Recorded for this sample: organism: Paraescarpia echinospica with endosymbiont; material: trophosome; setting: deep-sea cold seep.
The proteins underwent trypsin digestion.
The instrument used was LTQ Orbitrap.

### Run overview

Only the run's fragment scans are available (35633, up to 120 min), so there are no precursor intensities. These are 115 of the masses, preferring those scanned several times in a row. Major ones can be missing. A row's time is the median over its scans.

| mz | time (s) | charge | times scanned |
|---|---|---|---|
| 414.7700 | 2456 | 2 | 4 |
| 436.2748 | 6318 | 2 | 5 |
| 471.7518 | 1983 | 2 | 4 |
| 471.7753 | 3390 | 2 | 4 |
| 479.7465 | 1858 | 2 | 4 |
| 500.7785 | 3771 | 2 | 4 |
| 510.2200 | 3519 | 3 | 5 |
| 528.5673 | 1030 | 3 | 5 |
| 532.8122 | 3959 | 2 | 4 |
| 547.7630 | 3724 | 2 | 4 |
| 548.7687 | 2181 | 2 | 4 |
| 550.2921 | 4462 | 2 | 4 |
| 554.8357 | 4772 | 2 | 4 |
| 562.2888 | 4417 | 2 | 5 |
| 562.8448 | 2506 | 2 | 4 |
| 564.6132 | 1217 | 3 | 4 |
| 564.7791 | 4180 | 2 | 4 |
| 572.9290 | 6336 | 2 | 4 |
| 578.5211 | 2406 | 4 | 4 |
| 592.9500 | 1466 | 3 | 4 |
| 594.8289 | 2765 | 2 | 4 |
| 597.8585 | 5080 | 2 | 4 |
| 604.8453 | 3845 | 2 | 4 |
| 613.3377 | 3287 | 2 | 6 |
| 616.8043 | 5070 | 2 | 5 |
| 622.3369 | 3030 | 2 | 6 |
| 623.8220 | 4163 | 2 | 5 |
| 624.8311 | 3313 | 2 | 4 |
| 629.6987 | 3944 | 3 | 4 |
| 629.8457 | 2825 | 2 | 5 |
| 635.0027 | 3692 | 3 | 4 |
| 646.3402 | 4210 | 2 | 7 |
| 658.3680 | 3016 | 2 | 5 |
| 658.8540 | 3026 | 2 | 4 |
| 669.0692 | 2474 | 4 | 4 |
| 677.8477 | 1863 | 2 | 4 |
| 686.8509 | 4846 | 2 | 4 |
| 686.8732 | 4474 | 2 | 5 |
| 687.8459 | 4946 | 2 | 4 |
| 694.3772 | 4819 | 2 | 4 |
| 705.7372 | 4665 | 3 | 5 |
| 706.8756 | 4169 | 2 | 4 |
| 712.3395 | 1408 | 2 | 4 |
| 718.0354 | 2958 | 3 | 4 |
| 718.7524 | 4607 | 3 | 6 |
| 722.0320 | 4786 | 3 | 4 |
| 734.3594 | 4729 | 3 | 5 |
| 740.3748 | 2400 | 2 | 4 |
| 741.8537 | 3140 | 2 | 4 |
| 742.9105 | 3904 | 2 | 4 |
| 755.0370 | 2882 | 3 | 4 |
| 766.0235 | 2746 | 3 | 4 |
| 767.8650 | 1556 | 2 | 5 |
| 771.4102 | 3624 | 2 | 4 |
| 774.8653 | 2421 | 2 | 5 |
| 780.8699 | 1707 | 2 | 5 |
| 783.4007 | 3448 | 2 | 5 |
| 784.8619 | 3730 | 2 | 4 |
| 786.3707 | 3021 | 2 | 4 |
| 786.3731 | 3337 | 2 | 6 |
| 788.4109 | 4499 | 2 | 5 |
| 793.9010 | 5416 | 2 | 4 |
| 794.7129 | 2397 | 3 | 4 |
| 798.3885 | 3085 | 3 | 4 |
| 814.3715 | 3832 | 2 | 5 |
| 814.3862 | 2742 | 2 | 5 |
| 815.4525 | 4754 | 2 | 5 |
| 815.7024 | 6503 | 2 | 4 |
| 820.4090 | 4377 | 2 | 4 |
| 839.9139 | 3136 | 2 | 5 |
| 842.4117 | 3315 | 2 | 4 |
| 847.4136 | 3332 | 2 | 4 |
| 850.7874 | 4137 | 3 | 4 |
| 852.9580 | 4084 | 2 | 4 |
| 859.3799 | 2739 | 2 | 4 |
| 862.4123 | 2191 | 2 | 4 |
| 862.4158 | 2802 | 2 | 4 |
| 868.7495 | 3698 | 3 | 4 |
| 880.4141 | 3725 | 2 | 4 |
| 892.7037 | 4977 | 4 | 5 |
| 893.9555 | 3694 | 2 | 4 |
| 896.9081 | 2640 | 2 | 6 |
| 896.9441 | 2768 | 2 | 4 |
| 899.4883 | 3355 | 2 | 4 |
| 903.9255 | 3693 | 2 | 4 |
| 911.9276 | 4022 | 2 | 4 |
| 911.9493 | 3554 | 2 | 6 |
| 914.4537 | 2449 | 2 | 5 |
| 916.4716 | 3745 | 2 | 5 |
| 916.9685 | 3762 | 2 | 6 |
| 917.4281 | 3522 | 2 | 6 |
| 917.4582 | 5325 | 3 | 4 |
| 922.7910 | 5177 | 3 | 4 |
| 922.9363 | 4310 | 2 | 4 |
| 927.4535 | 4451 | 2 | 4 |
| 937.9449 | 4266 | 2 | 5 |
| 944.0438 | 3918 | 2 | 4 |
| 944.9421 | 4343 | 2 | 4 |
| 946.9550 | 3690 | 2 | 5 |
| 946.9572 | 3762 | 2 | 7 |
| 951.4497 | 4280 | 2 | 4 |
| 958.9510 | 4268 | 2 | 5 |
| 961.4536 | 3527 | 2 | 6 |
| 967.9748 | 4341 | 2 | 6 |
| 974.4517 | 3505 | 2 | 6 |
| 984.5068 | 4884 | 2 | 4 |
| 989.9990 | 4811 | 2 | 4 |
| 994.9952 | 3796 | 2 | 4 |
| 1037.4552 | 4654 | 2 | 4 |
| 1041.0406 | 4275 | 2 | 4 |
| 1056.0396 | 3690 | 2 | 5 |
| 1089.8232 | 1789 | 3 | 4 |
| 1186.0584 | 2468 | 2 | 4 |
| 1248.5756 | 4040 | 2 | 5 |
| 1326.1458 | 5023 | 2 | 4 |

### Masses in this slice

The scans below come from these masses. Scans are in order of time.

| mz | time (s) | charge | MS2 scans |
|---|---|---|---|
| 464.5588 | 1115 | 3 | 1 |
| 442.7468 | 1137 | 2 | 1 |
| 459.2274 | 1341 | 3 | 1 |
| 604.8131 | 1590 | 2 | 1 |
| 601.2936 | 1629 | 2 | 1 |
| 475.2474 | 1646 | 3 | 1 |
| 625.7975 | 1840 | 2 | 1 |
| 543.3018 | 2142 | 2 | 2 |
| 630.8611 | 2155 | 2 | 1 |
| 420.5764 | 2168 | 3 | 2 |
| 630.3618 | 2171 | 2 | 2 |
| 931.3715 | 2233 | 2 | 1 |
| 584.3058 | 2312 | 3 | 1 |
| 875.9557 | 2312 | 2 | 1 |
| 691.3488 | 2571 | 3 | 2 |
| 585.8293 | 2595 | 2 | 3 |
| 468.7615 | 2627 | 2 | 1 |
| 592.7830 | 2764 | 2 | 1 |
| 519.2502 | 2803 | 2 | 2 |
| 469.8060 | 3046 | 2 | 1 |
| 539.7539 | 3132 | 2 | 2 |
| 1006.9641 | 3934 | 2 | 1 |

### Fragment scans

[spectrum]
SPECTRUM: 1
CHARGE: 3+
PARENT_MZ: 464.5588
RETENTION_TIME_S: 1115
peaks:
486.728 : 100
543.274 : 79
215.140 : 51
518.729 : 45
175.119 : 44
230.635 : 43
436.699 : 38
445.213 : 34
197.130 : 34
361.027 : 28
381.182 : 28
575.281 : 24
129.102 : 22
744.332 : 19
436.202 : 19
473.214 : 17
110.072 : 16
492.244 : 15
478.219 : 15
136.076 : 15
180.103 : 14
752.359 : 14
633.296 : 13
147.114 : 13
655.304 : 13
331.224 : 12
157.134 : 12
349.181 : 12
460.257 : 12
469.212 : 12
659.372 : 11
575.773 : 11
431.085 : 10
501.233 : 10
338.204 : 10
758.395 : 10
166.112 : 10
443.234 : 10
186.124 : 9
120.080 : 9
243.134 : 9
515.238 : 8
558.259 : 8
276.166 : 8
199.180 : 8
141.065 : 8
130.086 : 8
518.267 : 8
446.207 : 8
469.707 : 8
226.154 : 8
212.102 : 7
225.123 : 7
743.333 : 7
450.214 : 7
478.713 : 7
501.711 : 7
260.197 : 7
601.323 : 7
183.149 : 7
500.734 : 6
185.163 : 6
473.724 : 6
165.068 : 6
Sequence: ELIM(ox)QGEDERR
Conf.: confident, 99%
Ion assignments:
  166.11 y2^2+
  175.12 y1
  215.14 a2
  225.12 b2-18
  230.64 y3^2+
  243.13 b2
  331.22 y2
  338.20 b3-18
  381.18 y6^2+
  436.20 y7-18^2+
  436.70 y7-17^2+
  443.23 y3-17
  445.21 y7^2+
  446.21 internal IM(ox)QG
  460.26 y3
  486.73 y8-64^2+
  518.73 y8^2+
  558.26 y4-17
  575.28 y4
  743.33 y6-18
  744.33 y6-17

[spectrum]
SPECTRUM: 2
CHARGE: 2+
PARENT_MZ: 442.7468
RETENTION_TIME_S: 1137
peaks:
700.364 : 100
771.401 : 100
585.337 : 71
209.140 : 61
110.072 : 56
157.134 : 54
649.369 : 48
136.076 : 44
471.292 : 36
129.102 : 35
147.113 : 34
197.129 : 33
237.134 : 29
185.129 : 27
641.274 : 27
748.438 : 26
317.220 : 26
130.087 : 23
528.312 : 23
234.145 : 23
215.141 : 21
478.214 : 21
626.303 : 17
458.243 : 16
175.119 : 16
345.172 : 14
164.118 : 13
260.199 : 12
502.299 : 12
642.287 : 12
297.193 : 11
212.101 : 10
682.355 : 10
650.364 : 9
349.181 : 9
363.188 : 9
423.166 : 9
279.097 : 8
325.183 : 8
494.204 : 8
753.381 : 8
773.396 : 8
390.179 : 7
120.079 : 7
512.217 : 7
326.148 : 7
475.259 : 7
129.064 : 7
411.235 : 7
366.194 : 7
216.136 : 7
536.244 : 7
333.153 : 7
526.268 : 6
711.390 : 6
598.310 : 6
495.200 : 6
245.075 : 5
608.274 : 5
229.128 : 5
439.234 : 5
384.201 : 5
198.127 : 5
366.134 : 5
Sequence: IADGGPGGLK
Conf.: confident, 99%
Ion assignments:
  129.10 y1-18
  130.09 y1-17
  147.11 y1
  157.13 a2
  185.13 b2
  260.20 y2
  317.22 y3
  471.29 y5
  528.31 y6
  585.34 y7
  682.36 y8-18
  700.36 y8
  771.40 y9

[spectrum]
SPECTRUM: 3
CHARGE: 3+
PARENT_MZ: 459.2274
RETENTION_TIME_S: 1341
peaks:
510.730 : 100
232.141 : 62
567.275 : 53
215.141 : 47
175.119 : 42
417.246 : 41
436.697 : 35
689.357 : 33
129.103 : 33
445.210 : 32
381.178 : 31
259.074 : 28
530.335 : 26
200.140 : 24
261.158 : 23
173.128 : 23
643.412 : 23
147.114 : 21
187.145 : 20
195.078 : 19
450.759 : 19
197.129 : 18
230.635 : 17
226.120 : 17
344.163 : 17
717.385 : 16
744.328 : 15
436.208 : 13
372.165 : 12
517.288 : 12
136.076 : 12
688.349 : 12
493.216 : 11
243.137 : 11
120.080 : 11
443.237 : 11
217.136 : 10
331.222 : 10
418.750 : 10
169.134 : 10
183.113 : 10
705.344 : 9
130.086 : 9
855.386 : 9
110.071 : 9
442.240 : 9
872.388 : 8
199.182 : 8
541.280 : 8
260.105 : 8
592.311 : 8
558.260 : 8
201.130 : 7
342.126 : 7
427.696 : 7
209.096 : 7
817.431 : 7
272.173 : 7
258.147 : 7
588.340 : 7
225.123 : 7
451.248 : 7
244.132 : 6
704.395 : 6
Relative to scan 1, the neutral mass is about 15.99 Da lighter. The peaks in common include that scan's b2, y1, y2, y3^2+, y6^2+ and y7^2+. Moved by the same mass, divided by the ion's charge: scan 1's y8^2+ to 510.73.
Sequence: ELIMQGEDERR
Conf.: confident, 99%
Ion assignments:
  175.12 y1
  215.14 a2
  225.12 b2-18
  230.64 y3^2+
  243.14 b2
  331.22 y2
  344.16 y5-17^2+
  381.18 y6^2+
  436.21 y7-18^2+
  436.70 y7-17^2+
  443.24 y3-17
  445.21 y7^2+
  510.73 y8^2+
  558.26 y4-17
  567.28 y9^2+
  744.33 y6-17
  872.39 y7-17

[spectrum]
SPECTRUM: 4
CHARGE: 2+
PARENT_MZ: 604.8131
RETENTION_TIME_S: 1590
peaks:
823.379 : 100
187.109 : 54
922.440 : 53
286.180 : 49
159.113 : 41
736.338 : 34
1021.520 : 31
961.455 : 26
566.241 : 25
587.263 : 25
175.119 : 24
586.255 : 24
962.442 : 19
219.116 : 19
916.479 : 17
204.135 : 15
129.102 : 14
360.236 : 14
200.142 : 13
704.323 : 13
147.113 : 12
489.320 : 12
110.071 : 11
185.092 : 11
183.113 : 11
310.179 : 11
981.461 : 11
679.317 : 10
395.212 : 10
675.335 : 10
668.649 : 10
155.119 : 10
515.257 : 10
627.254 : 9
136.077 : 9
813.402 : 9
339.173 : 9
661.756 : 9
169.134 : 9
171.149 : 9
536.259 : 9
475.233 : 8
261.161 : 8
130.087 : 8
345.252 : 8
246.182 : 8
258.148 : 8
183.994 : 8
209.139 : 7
Sequence: SVVVSGIGC(cam)SSR isolated at M+1
Conf.: confident, 99%
Ion assignments:
  159.11 a2
  175.12 y1
  187.11 b2
  258.15 internal SGI
  286.18 b3
  566.24 y5
  679.32 y6
  736.34 y7
  823.38 y8
  922.44 y9
  1021.52 y10

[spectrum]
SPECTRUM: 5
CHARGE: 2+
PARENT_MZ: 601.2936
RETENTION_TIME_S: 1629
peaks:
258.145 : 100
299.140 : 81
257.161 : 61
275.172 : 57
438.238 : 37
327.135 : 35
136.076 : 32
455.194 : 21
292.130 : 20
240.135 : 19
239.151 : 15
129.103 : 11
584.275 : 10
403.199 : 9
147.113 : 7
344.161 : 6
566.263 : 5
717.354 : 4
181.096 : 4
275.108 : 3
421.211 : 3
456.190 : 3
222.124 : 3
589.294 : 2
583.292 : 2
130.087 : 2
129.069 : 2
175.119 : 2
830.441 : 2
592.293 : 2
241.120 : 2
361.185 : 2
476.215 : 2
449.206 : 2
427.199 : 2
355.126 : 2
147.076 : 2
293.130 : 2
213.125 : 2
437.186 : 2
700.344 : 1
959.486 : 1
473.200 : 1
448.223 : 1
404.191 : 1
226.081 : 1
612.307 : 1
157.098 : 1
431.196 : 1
Sequence: QNEIQLDADR
Conf.: fairly confident, 90%
Ion assignments:
  175.12 y1
  226.08 b2-17
  344.16 a3
  355.13 b3-17
  361.19 y3
  476.22 y4
  589.29 y5
  592.29 parent-18^2+
  717.35 y6
  830.44 y7
  959.49 y8

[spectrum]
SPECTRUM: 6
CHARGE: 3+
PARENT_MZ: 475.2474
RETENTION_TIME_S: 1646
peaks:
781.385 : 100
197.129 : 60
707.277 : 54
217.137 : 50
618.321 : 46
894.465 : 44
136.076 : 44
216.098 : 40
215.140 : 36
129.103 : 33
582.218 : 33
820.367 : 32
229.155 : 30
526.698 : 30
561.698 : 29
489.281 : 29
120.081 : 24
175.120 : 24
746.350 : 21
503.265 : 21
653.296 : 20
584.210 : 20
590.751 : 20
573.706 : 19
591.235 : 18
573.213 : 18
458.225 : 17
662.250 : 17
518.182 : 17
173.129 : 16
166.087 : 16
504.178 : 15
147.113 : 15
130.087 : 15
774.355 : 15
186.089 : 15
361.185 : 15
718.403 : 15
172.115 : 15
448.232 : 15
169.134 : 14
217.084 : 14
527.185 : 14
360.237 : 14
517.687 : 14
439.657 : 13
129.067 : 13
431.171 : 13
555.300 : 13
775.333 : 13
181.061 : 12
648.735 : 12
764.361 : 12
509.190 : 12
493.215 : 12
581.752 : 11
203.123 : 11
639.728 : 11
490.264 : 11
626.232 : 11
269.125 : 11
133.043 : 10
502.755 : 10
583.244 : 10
Sequence: ELASQIYEEGRK isolated at M+1
Conf.: confident, 99%
Ion assignments:
  129.10 y1-18
  130.09 y1-17
  136.08 Imm-Y
  147.11 y1
  215.14 a2
  360.24 y3
  489.28 y4
  502.76 y8-18^2+
  618.32 y5
  764.36 y6-17
  781.39 y6
  894.47 y7

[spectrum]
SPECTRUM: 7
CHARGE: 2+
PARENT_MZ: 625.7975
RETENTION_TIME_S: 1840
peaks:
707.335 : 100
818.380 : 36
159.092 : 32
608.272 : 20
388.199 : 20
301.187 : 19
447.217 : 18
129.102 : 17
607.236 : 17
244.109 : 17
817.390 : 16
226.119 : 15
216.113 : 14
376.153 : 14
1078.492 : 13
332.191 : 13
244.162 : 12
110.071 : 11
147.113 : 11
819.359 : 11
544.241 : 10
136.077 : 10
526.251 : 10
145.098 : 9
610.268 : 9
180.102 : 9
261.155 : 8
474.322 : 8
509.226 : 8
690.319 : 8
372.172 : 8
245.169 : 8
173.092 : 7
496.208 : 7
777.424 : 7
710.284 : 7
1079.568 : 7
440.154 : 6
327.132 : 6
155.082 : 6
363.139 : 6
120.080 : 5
Sequence: ATGWQPYDANK
Conf.: confident, 99%
Ion assignments:
  129.10 y1-18
  136.08 Imm-Y
  145.10 a2
  147.11 y1
  155.08 b2-18
  159.09 Imm-W
  173.09 b2
  216.11 internal GW-28
  226.12 internal QP
  244.11 internal GW
  261.16 y2
  332.19 y3
  447.22 y4
  544.24 b5
  690.32 y6-17
  707.34 y6
  817.39 y7-18
  818.38 y7-17
  1078.49 y9

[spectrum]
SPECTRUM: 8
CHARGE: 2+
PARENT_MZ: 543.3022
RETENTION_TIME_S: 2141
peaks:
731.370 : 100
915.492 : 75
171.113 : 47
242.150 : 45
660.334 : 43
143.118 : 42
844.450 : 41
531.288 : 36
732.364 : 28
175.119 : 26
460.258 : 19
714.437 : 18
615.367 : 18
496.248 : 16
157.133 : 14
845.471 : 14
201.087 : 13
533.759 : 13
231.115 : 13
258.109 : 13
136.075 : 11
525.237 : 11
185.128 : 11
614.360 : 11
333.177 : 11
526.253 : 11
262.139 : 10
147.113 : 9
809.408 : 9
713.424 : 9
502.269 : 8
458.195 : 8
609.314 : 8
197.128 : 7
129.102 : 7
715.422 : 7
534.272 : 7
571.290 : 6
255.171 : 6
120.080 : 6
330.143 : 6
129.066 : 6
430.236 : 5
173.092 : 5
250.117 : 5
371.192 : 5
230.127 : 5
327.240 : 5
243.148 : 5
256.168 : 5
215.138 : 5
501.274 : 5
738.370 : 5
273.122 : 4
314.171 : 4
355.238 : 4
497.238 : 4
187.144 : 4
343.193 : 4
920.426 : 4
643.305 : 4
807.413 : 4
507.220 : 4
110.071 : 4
Sequence: AVALAEAGLDR
Conf.: confident, 99%
Ion assignments:
  129.07 internal AG
  143.12 a2
  157.13 internal AL-28
  171.11 b2
  173.09 internal AE-28
  175.12 y1
  185.13 internal AL
  201.09 internal AE
  242.15 b3
  256.17 internal ALA
  258.11 internal EAG
  273.12 y2-17
  314.17 internal LAE
  327.24 a4
  355.24 b4
  371.19 internal EAGL
  460.26 y4
  531.29 y5
  643.31 y6-17
  660.33 y6
  731.37 y7
  844.45 y8
  915.49 y9

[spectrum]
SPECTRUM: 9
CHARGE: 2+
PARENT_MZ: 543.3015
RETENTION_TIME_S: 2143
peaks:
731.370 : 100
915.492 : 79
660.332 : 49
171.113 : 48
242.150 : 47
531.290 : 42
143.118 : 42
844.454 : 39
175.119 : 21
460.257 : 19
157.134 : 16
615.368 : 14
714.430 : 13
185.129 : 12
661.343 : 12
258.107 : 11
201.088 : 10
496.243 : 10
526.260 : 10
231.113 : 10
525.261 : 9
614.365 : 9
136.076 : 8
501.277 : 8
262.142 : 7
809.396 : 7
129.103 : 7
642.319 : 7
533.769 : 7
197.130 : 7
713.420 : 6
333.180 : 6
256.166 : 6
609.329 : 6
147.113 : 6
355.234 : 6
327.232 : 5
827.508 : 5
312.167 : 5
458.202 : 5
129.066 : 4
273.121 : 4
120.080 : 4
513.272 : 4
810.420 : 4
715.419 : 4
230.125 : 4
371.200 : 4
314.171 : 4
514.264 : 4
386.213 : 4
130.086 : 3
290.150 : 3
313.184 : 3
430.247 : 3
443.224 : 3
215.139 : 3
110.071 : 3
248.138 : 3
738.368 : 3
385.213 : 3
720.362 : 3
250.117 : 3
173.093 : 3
The same precursor as scan 8 and at about the same time. Recurring here: that scan's b4, y1, y4, y5, y6, y7, y8 and y9.
Sequence: AVALAEAGLDR
Conf.: confident, 99%
Ion assignments:
  129.07 internal AG
  143.12 a2
  157.13 internal AL-28
  171.11 b2
  173.09 internal AE-28
  175.12 y1
  185.13 internal AL
  201.09 internal AE
  242.15 b3
  256.17 internal ALA
  258.11 internal EAG
  273.12 y2-17
  290.15 y2
  314.17 internal LAE
  355.23 b4
  443.22 y4-17
  460.26 y4
  514.26 y5-17
  531.29 y5
  642.32 y6-18
  660.33 y6
  731.37 y7
  844.45 y8
  915.49 y9

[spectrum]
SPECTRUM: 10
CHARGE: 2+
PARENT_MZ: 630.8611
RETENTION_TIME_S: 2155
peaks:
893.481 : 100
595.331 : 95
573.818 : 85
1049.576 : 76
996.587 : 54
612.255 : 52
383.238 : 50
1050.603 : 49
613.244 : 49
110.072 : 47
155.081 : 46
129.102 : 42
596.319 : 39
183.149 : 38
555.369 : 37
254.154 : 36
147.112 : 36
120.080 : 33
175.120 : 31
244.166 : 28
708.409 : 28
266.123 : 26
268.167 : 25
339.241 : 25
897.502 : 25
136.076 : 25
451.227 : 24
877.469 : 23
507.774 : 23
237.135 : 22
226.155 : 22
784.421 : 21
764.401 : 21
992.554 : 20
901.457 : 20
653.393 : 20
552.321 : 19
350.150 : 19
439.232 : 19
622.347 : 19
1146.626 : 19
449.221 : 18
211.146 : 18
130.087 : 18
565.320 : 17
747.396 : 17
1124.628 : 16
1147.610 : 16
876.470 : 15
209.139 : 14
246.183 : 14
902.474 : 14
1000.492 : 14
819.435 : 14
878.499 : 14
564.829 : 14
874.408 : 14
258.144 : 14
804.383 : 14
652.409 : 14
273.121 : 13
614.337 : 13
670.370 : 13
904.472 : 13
Sequence: LPGVGQLPDHVK isolated at M+1
Conf.: confident, 99%
Ion assignments:
  110.07 Imm-H
  129.10 y1-18
  130.09 y1-17
  147.11 y1
  155.08 internal PG
  183.15 a2
  209.14 internal HV-28
  211.15 b2
  237.14 internal HV
  246.18 y2
  268.17 b3
  383.24 y3
  439.23 internal PGVGQ
  507.77 b10^2+
  552.32 b6
  573.82 y11^2+
  595.33 y5
  708.41 y6
  819.44 y7-17
  876.47 y8-17
  877.47 b9
  893.48 y8
  992.55 y9
  1049.58 y10
  1146.63 y11

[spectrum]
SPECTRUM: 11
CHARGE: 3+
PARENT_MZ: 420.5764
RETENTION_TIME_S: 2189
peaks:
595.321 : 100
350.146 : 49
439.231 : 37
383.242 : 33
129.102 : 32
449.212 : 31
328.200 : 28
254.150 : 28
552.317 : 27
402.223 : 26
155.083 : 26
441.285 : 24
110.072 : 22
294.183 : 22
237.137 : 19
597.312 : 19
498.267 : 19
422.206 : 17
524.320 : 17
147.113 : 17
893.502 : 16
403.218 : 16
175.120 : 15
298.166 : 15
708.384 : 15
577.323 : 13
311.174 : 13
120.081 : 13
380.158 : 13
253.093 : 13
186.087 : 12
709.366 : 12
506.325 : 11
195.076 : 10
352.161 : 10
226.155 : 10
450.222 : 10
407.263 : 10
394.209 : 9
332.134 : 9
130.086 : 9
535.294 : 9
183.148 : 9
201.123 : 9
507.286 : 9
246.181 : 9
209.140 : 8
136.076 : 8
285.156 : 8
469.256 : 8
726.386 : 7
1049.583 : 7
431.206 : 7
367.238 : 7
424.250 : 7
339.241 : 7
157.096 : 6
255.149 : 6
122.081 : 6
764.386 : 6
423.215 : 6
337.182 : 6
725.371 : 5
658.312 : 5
Sequence: LPGVGQLPDHVK
Conf.: confident, 99%
Ion assignments:
  110.07 Imm-H
  129.10 y1-18
  130.09 y1-17
  147.11 y1
  183.15 a2
  246.18 y2
  254.15 internal PGV
  285.16 internal VGQ
  298.17 y5^2+
  311.17 internal PGVG
  339.24 a4
  350.15 internal PDH
  352.16 internal DHV
  367.24 b4
  383.24 y3
  424.25 b5
  439.23 internal PGVGQ
  498.27 y4
  524.32 a6
  535.29 b6-17
  552.32 b6
  595.32 y5
  893.50 y8
  1049.58 y10

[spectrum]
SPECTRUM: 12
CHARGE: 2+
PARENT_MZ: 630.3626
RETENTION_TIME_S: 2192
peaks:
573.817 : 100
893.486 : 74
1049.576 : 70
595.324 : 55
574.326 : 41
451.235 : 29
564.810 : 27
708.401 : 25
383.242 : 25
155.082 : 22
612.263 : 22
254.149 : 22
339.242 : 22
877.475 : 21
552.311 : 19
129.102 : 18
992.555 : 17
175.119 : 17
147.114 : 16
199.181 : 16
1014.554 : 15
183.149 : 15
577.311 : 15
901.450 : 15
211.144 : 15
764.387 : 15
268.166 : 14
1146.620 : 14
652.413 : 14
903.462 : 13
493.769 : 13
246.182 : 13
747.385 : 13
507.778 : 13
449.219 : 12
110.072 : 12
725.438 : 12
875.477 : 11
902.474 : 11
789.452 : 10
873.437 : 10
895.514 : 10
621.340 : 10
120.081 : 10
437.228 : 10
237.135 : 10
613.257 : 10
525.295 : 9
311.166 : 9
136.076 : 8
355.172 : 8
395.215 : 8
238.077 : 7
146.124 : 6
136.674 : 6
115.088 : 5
Same neutral mass as scan 11, in a different charge state and at about the same time. Shared peaks include that scan's b6, y1, y2, y3, y5, y8 and y10.
Sequence: LPGVGQLPDHVK
Conf.: confident, 99%
Ion assignments:
  110.07 Imm-H
  129.10 y1-18
  147.11 y1
  155.08 internal PG
  183.15 a2
  211.14 b2
  237.14 internal HV
  246.18 y2
  254.15 internal PGV
  268.17 b3
  383.24 y3
  449.22 internal PDHV
  507.78 b10^2+
  525.30 y10^2+
  552.31 b6
  564.81 y11-18^2+
  573.82 y11^2+
  577.31 y5-18
  595.32 y5
  708.40 y6
  875.48 y8-18
  877.48 b9
  893.49 y8
  992.56 y9
  1014.55 b10
  1049.58 y10
  1146.62 y11

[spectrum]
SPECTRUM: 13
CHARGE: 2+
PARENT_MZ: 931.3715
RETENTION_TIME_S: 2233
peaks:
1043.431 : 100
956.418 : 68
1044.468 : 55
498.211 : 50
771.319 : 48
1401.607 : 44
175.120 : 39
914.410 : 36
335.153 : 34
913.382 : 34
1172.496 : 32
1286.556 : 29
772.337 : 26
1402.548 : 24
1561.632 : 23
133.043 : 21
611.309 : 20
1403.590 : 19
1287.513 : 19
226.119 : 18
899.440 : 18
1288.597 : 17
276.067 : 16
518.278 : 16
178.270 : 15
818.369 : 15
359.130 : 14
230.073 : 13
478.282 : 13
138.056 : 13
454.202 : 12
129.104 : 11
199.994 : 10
Sequence: ADIC(cam)DN(deam)ESGQC(cam)LYC(cam)R
Conf.: tentative, 55%
Other contenders: ADIC(cam)DNESGQC(cam)LYC(cam)R isolated at M+1 - doubtful, 35%
Ion assignments (first sequence):
  133.04 Imm-C(cam)
  175.12 y1
  276.07 internal C(cam)D
  335.15 y2
  498.21 y3
  611.31 y4
  771.32 y5
  956.42 y7
  1043.43 y8
  1172.50 y9
  1287.51 y10
  1402.55 y11

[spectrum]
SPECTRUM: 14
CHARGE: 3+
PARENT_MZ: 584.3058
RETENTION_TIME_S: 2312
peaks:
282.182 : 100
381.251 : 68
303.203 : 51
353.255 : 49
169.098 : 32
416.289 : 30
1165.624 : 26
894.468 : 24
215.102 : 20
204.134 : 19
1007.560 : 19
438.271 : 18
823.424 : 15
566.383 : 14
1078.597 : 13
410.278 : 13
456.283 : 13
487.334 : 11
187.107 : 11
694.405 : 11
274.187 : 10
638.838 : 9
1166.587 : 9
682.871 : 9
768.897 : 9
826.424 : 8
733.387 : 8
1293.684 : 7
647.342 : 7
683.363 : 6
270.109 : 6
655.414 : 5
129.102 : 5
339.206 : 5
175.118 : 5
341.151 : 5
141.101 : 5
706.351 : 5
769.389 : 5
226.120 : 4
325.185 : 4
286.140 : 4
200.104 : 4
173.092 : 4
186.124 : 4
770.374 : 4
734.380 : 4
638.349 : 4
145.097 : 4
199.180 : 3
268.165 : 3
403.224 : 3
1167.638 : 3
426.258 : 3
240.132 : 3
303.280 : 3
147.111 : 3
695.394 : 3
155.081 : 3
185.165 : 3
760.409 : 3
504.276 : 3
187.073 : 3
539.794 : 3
Sequence: VDATAQSALAEKYEVR
Conf.: confident, 99%
Ion assignments:
  175.12 y1
  187.11 a2
  215.10 b2
  274.19 y2
  286.14 b3
  403.22 y3
  504.28 y8^2+
  539.79 y9^2+
  638.35 y11-18^2+
  638.84 y11-17^2+
  647.34 y11^2+
  682.87 y12^2+
  733.39 y13^2+
  768.90 y14^2+
  823.42 y6
  826.42 y15^2+
  894.47 y7
  1007.56 y8
  1078.60 y9
  1165.62 y10
  1293.68 y11

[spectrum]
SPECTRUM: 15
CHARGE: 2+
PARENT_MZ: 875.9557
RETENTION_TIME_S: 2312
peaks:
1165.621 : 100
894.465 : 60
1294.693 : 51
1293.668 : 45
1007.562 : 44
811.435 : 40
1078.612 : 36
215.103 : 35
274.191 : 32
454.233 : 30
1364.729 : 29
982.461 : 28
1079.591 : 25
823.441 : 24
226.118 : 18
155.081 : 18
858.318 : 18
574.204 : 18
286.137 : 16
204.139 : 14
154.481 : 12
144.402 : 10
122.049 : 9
The same neutral mass as scan 14, in a different charge state and at about the same time. Recurring here: that scan's b2, b3, y2, y6, y7, y8, y10 and y11.
Sequence: VDATAQSALAEKYEVR
Conf.: confident, 99%
Ion assignments:
  215.10 b2
  274.19 y2
  286.14 b3
  823.44 y6
  894.47 y7
  1007.56 y8
  1165.62 y10
  1293.67 y11
  1364.73 y12

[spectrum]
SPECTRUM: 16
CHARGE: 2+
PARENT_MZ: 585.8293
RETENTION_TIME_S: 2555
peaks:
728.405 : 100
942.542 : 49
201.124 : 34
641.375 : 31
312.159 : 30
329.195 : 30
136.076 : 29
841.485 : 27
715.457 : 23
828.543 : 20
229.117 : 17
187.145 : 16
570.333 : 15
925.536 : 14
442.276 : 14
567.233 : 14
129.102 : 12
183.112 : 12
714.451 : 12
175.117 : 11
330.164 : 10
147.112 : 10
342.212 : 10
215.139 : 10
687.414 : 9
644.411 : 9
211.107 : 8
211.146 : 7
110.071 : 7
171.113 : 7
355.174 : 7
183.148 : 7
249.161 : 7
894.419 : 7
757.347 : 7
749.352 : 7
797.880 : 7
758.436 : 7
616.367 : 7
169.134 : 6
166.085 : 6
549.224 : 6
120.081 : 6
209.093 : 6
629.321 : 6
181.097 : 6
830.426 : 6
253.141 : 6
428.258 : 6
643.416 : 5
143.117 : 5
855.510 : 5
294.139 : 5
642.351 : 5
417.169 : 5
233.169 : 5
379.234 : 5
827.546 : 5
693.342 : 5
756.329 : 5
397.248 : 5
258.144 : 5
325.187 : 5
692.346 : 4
Sequence: EVTLSAQLPGR
Conf.: confident, 99%
Ion assignments:
  175.12 y1
  187.15 internal TL-28
  201.12 a2
  211.11 b2-18
  215.14 internal TL
  229.12 b2
  312.16 b3-18
  329.20 y3
  330.16 b3
  442.28 y4
  570.33 y5
  641.38 y6
  728.41 y7
  841.49 y8
  942.54 y9

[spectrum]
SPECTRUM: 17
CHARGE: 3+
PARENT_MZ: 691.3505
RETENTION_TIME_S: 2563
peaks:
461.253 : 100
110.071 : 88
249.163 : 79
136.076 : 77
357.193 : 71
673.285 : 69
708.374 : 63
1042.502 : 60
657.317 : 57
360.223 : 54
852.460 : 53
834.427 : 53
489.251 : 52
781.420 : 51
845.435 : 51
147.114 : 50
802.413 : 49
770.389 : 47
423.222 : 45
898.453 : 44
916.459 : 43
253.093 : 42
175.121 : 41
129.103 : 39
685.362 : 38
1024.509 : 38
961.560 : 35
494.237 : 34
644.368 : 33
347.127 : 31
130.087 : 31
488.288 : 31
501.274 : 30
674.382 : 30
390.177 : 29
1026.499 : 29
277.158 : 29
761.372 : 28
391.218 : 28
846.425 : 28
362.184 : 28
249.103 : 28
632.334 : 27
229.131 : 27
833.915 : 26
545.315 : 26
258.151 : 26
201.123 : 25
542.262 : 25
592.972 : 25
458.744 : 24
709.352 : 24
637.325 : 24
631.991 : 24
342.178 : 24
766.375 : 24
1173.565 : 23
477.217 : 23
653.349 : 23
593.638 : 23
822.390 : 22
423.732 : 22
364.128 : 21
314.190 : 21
Sequence: LYQHDIQGSIAHATM(ox)LEK isolated at M+1
Conf.: confident, 99%
Ion assignments:
  110.07 Imm-H
  129.10 y1-18
  130.09 y1-17
  136.08 Imm-Y
  147.11 y1
  249.16 a2
  258.15 y2-18
  277.16 b2
  391.22 y7-64^2+
  423.22 y7^2+
  494.24 internal QHDI
  542.26 b4
  637.33 y5
  644.37 y6-64
  708.37 y6
  709.35 b13-17^2+
  770.39 b6
  781.42 y7-64
  833.92 y15^2+
  845.44 y7
  852.46 y8-64
  898.45 b7
  916.46 y8
  1024.51 b9-18
  1042.50 b9

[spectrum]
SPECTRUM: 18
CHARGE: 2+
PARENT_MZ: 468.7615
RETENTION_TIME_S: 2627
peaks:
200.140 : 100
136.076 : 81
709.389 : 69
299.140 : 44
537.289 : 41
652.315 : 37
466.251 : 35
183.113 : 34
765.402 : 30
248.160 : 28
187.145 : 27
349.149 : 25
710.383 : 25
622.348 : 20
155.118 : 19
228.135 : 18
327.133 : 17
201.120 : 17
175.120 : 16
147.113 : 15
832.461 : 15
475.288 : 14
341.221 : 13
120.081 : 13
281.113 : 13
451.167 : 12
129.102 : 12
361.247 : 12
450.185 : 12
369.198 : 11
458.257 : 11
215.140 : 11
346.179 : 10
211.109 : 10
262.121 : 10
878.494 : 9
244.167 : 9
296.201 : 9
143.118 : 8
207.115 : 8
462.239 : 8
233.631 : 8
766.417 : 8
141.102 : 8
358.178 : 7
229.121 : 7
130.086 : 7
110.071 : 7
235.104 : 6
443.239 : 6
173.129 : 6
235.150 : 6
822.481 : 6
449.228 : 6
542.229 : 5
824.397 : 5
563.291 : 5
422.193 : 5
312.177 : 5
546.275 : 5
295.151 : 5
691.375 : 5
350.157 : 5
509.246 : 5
Sequence: NLSFNLTK
Conf.: confident, 99%
Ion assignments:
  120.08 Imm-F
  129.10 y1-18
  130.09 y1-17
  147.11 y1
  200.14 a2
  211.11 b2-17
  228.14 b2
  248.16 y2
  349.15 internal SFN
  361.25 y3
  458.26 y4-17
  462.24 b4
  475.29 y4
  622.35 y5
  691.38 y6-18
  709.39 y6
  822.48 y7
Likely co-fragmented peptide: YYVTIIDAPGHR (3+, m/z 468.92): y1 175.12, y2 312.18, b2 327.13, y3 369.20, y4 466.25, y5 537.29, y6 652.32, y7 765.40

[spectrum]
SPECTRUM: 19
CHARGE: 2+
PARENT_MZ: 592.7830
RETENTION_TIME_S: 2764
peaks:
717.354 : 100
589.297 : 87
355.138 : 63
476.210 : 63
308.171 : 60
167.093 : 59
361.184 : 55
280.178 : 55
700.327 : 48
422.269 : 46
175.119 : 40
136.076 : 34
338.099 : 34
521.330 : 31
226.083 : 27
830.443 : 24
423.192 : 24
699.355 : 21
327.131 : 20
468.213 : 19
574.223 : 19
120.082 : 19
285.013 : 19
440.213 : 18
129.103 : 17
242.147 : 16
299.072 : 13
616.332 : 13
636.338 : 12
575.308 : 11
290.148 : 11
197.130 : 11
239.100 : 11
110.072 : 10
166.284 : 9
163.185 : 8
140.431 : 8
Against scan 5, the neutral mass is about 17.02 Da lighter. The peaks in common include scan 5's y1, y3, y4, y5, y6 and y7.
Sequence: (pyro)-QNEIQLDADR
Conf.: confident, 99%
Ion assignments:
  175.12 y1
  226.08 b2
  290.15 y2
  327.13 a3
  338.10 b3-17
  361.18 y3
  440.21 a4
  468.21 b4
  476.21 y4
  589.30 y5
  699.36 y6-18
  700.33 y6-17
  717.35 y6
  830.44 y7

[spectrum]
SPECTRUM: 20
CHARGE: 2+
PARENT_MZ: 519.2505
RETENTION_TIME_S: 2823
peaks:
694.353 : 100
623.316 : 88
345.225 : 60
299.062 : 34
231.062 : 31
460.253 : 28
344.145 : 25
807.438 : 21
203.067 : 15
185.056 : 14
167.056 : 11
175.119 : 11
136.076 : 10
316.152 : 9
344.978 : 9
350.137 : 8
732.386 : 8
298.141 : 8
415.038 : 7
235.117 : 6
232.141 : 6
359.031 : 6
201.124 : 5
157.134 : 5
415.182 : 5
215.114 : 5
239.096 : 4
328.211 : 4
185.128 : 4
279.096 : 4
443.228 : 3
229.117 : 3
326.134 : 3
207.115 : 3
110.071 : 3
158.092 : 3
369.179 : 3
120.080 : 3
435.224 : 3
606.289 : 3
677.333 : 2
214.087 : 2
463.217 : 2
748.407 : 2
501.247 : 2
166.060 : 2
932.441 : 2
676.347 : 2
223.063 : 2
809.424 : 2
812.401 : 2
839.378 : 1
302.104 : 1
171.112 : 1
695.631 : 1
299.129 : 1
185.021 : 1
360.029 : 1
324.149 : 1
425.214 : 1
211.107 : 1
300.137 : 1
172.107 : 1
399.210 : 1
Sequence: DDLAYDLGR
Conf.: confident, 99%
Ion assignments:
  136.08 Imm-Y
  157.13 internal LA-28
  158.09 y1-17
  171.11 internal LG
  175.12 y1
  185.13 internal LA
  201.12 internal DL-28
  203.07 a2
  215.11 y2-17
  229.12 internal DL
  231.06 b2
  232.14 y2
  279.10 internal YD
  316.15 a3
  326.13 b3-18
  344.15 b3
  345.23 y3
  350.14 internal AYD
  415.18 b4
  443.23 y4-17
  460.25 y4
  463.22 internal DLAY
  606.29 y5-17
  623.32 y5
  676.35 y6-18
  677.33 y6-17
  694.35 y6
  807.44 y7

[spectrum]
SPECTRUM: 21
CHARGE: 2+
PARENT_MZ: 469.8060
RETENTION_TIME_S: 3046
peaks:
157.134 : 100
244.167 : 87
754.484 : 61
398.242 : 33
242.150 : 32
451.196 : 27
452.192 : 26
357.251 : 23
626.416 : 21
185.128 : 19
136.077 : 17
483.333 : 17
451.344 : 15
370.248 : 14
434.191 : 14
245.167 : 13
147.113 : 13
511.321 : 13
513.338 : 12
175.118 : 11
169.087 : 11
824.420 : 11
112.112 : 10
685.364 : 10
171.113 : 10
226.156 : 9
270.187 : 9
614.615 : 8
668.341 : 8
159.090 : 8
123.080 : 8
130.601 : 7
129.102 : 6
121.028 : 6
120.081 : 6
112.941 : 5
Sequence: ALGALGVLPK
Conf.: confident, 99%
Ion assignments:
  129.10 y1-18
  147.11 y1
  157.13 a2
  171.11 internal LG
  185.13 b2
  226.16 y2-18
  242.15 b3
  244.17 y2
  357.25 y3
  513.34 y5
  626.42 y6
  754.48 y8

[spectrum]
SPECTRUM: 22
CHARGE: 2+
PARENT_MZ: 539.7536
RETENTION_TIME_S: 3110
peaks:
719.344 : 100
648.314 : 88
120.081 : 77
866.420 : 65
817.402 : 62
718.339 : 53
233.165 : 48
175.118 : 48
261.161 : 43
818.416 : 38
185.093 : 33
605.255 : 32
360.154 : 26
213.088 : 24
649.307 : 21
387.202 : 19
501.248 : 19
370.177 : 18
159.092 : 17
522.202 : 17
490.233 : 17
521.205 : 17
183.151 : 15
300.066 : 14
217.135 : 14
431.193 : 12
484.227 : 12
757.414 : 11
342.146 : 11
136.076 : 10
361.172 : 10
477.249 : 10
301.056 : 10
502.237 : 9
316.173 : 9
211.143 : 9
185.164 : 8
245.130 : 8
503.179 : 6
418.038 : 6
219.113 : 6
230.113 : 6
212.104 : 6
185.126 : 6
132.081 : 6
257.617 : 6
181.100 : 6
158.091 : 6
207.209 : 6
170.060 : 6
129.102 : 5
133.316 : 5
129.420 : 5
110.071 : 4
Sequence: DPFAFNPDR
Conf.: confident, 99%
Ion assignments:
  120.08 Imm-F
  158.09 y1-17
  175.12 y1
  185.09 a2
  212.10 internal NP
  213.09 b2
  217.14 internal PF-28
  219.11 internal FA
  245.13 internal PF
  342.15 b3-18
  360.15 b3
  370.18 y3-17
  387.20 y3
  431.19 b4
  484.23 y4-17
  501.25 y4
  648.31 y5
  719.34 y6
  866.42 y7

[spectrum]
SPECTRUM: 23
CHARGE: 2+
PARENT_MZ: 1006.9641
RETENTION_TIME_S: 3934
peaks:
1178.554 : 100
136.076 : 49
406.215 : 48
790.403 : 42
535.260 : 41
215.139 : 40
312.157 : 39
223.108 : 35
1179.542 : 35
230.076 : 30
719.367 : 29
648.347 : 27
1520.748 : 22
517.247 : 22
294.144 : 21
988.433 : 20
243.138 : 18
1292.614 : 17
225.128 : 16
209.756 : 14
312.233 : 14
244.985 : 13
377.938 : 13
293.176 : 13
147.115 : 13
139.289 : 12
Sequence: ELSYN(deam)NIGDTDAALEC(cam)VK
Conf.: tentative, 50%
Other contenders: ELSYNN(deam)IGDTDAALEC(cam)VK - tentative, 40%
Ion assignments (first sequence):
  136.08 Imm-Y
  147.12 y1
  215.14 a2
  225.13 b2-18
  243.14 b2
  312.16 b3-18
  406.22 y3
  517.25 y4-18
  535.26 y4
  648.35 y5
  719.37 y6
  790.40 y7
  1178.55 y11

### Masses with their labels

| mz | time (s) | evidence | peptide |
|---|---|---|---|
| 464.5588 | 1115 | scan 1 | ELIM(ox)QGEDERR |
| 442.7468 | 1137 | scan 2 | IADGGPGGLK |
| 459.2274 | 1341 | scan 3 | ELIMQGEDERR |
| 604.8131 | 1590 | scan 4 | SVVVSGIGC(cam)SSR isolated at M+1 |
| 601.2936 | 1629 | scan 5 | QNEIQLDADR |
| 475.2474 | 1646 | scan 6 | ELASQIYEEGRK isolated at M+1 |
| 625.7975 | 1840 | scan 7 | ATGWQPYDANK |
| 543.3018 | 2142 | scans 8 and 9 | AVALAEAGLDR |
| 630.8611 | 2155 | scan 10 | LPGVGQLPDHVK isolated at M+1 |
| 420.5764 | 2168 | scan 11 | LPGVGQLPDHVK |
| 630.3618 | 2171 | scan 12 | LPGVGQLPDHVK |
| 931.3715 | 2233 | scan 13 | ADIC(cam)DN(deam)ESGQC(cam)LYC(cam)R (uncertain) |
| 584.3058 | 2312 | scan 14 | VDATAQSALAEKYEVR |
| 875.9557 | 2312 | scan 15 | VDATAQSALAEKYEVR |
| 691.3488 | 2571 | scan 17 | LYQHDIQGSIAHATM(ox)LEK isolated at M+1 |
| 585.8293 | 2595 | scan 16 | EVTLSAQLPGR |
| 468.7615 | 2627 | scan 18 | NLSFNLTK |
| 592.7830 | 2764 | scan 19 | (pyro)-QNEIQLDADR |
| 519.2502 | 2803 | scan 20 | DDLAYDLGR |
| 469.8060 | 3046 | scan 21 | ALGALGVLPK |
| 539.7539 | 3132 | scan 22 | DPFAFNPDR |
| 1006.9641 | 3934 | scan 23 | ELSYN(deam)NIGDTDAALEC(cam)VK (uncertain) |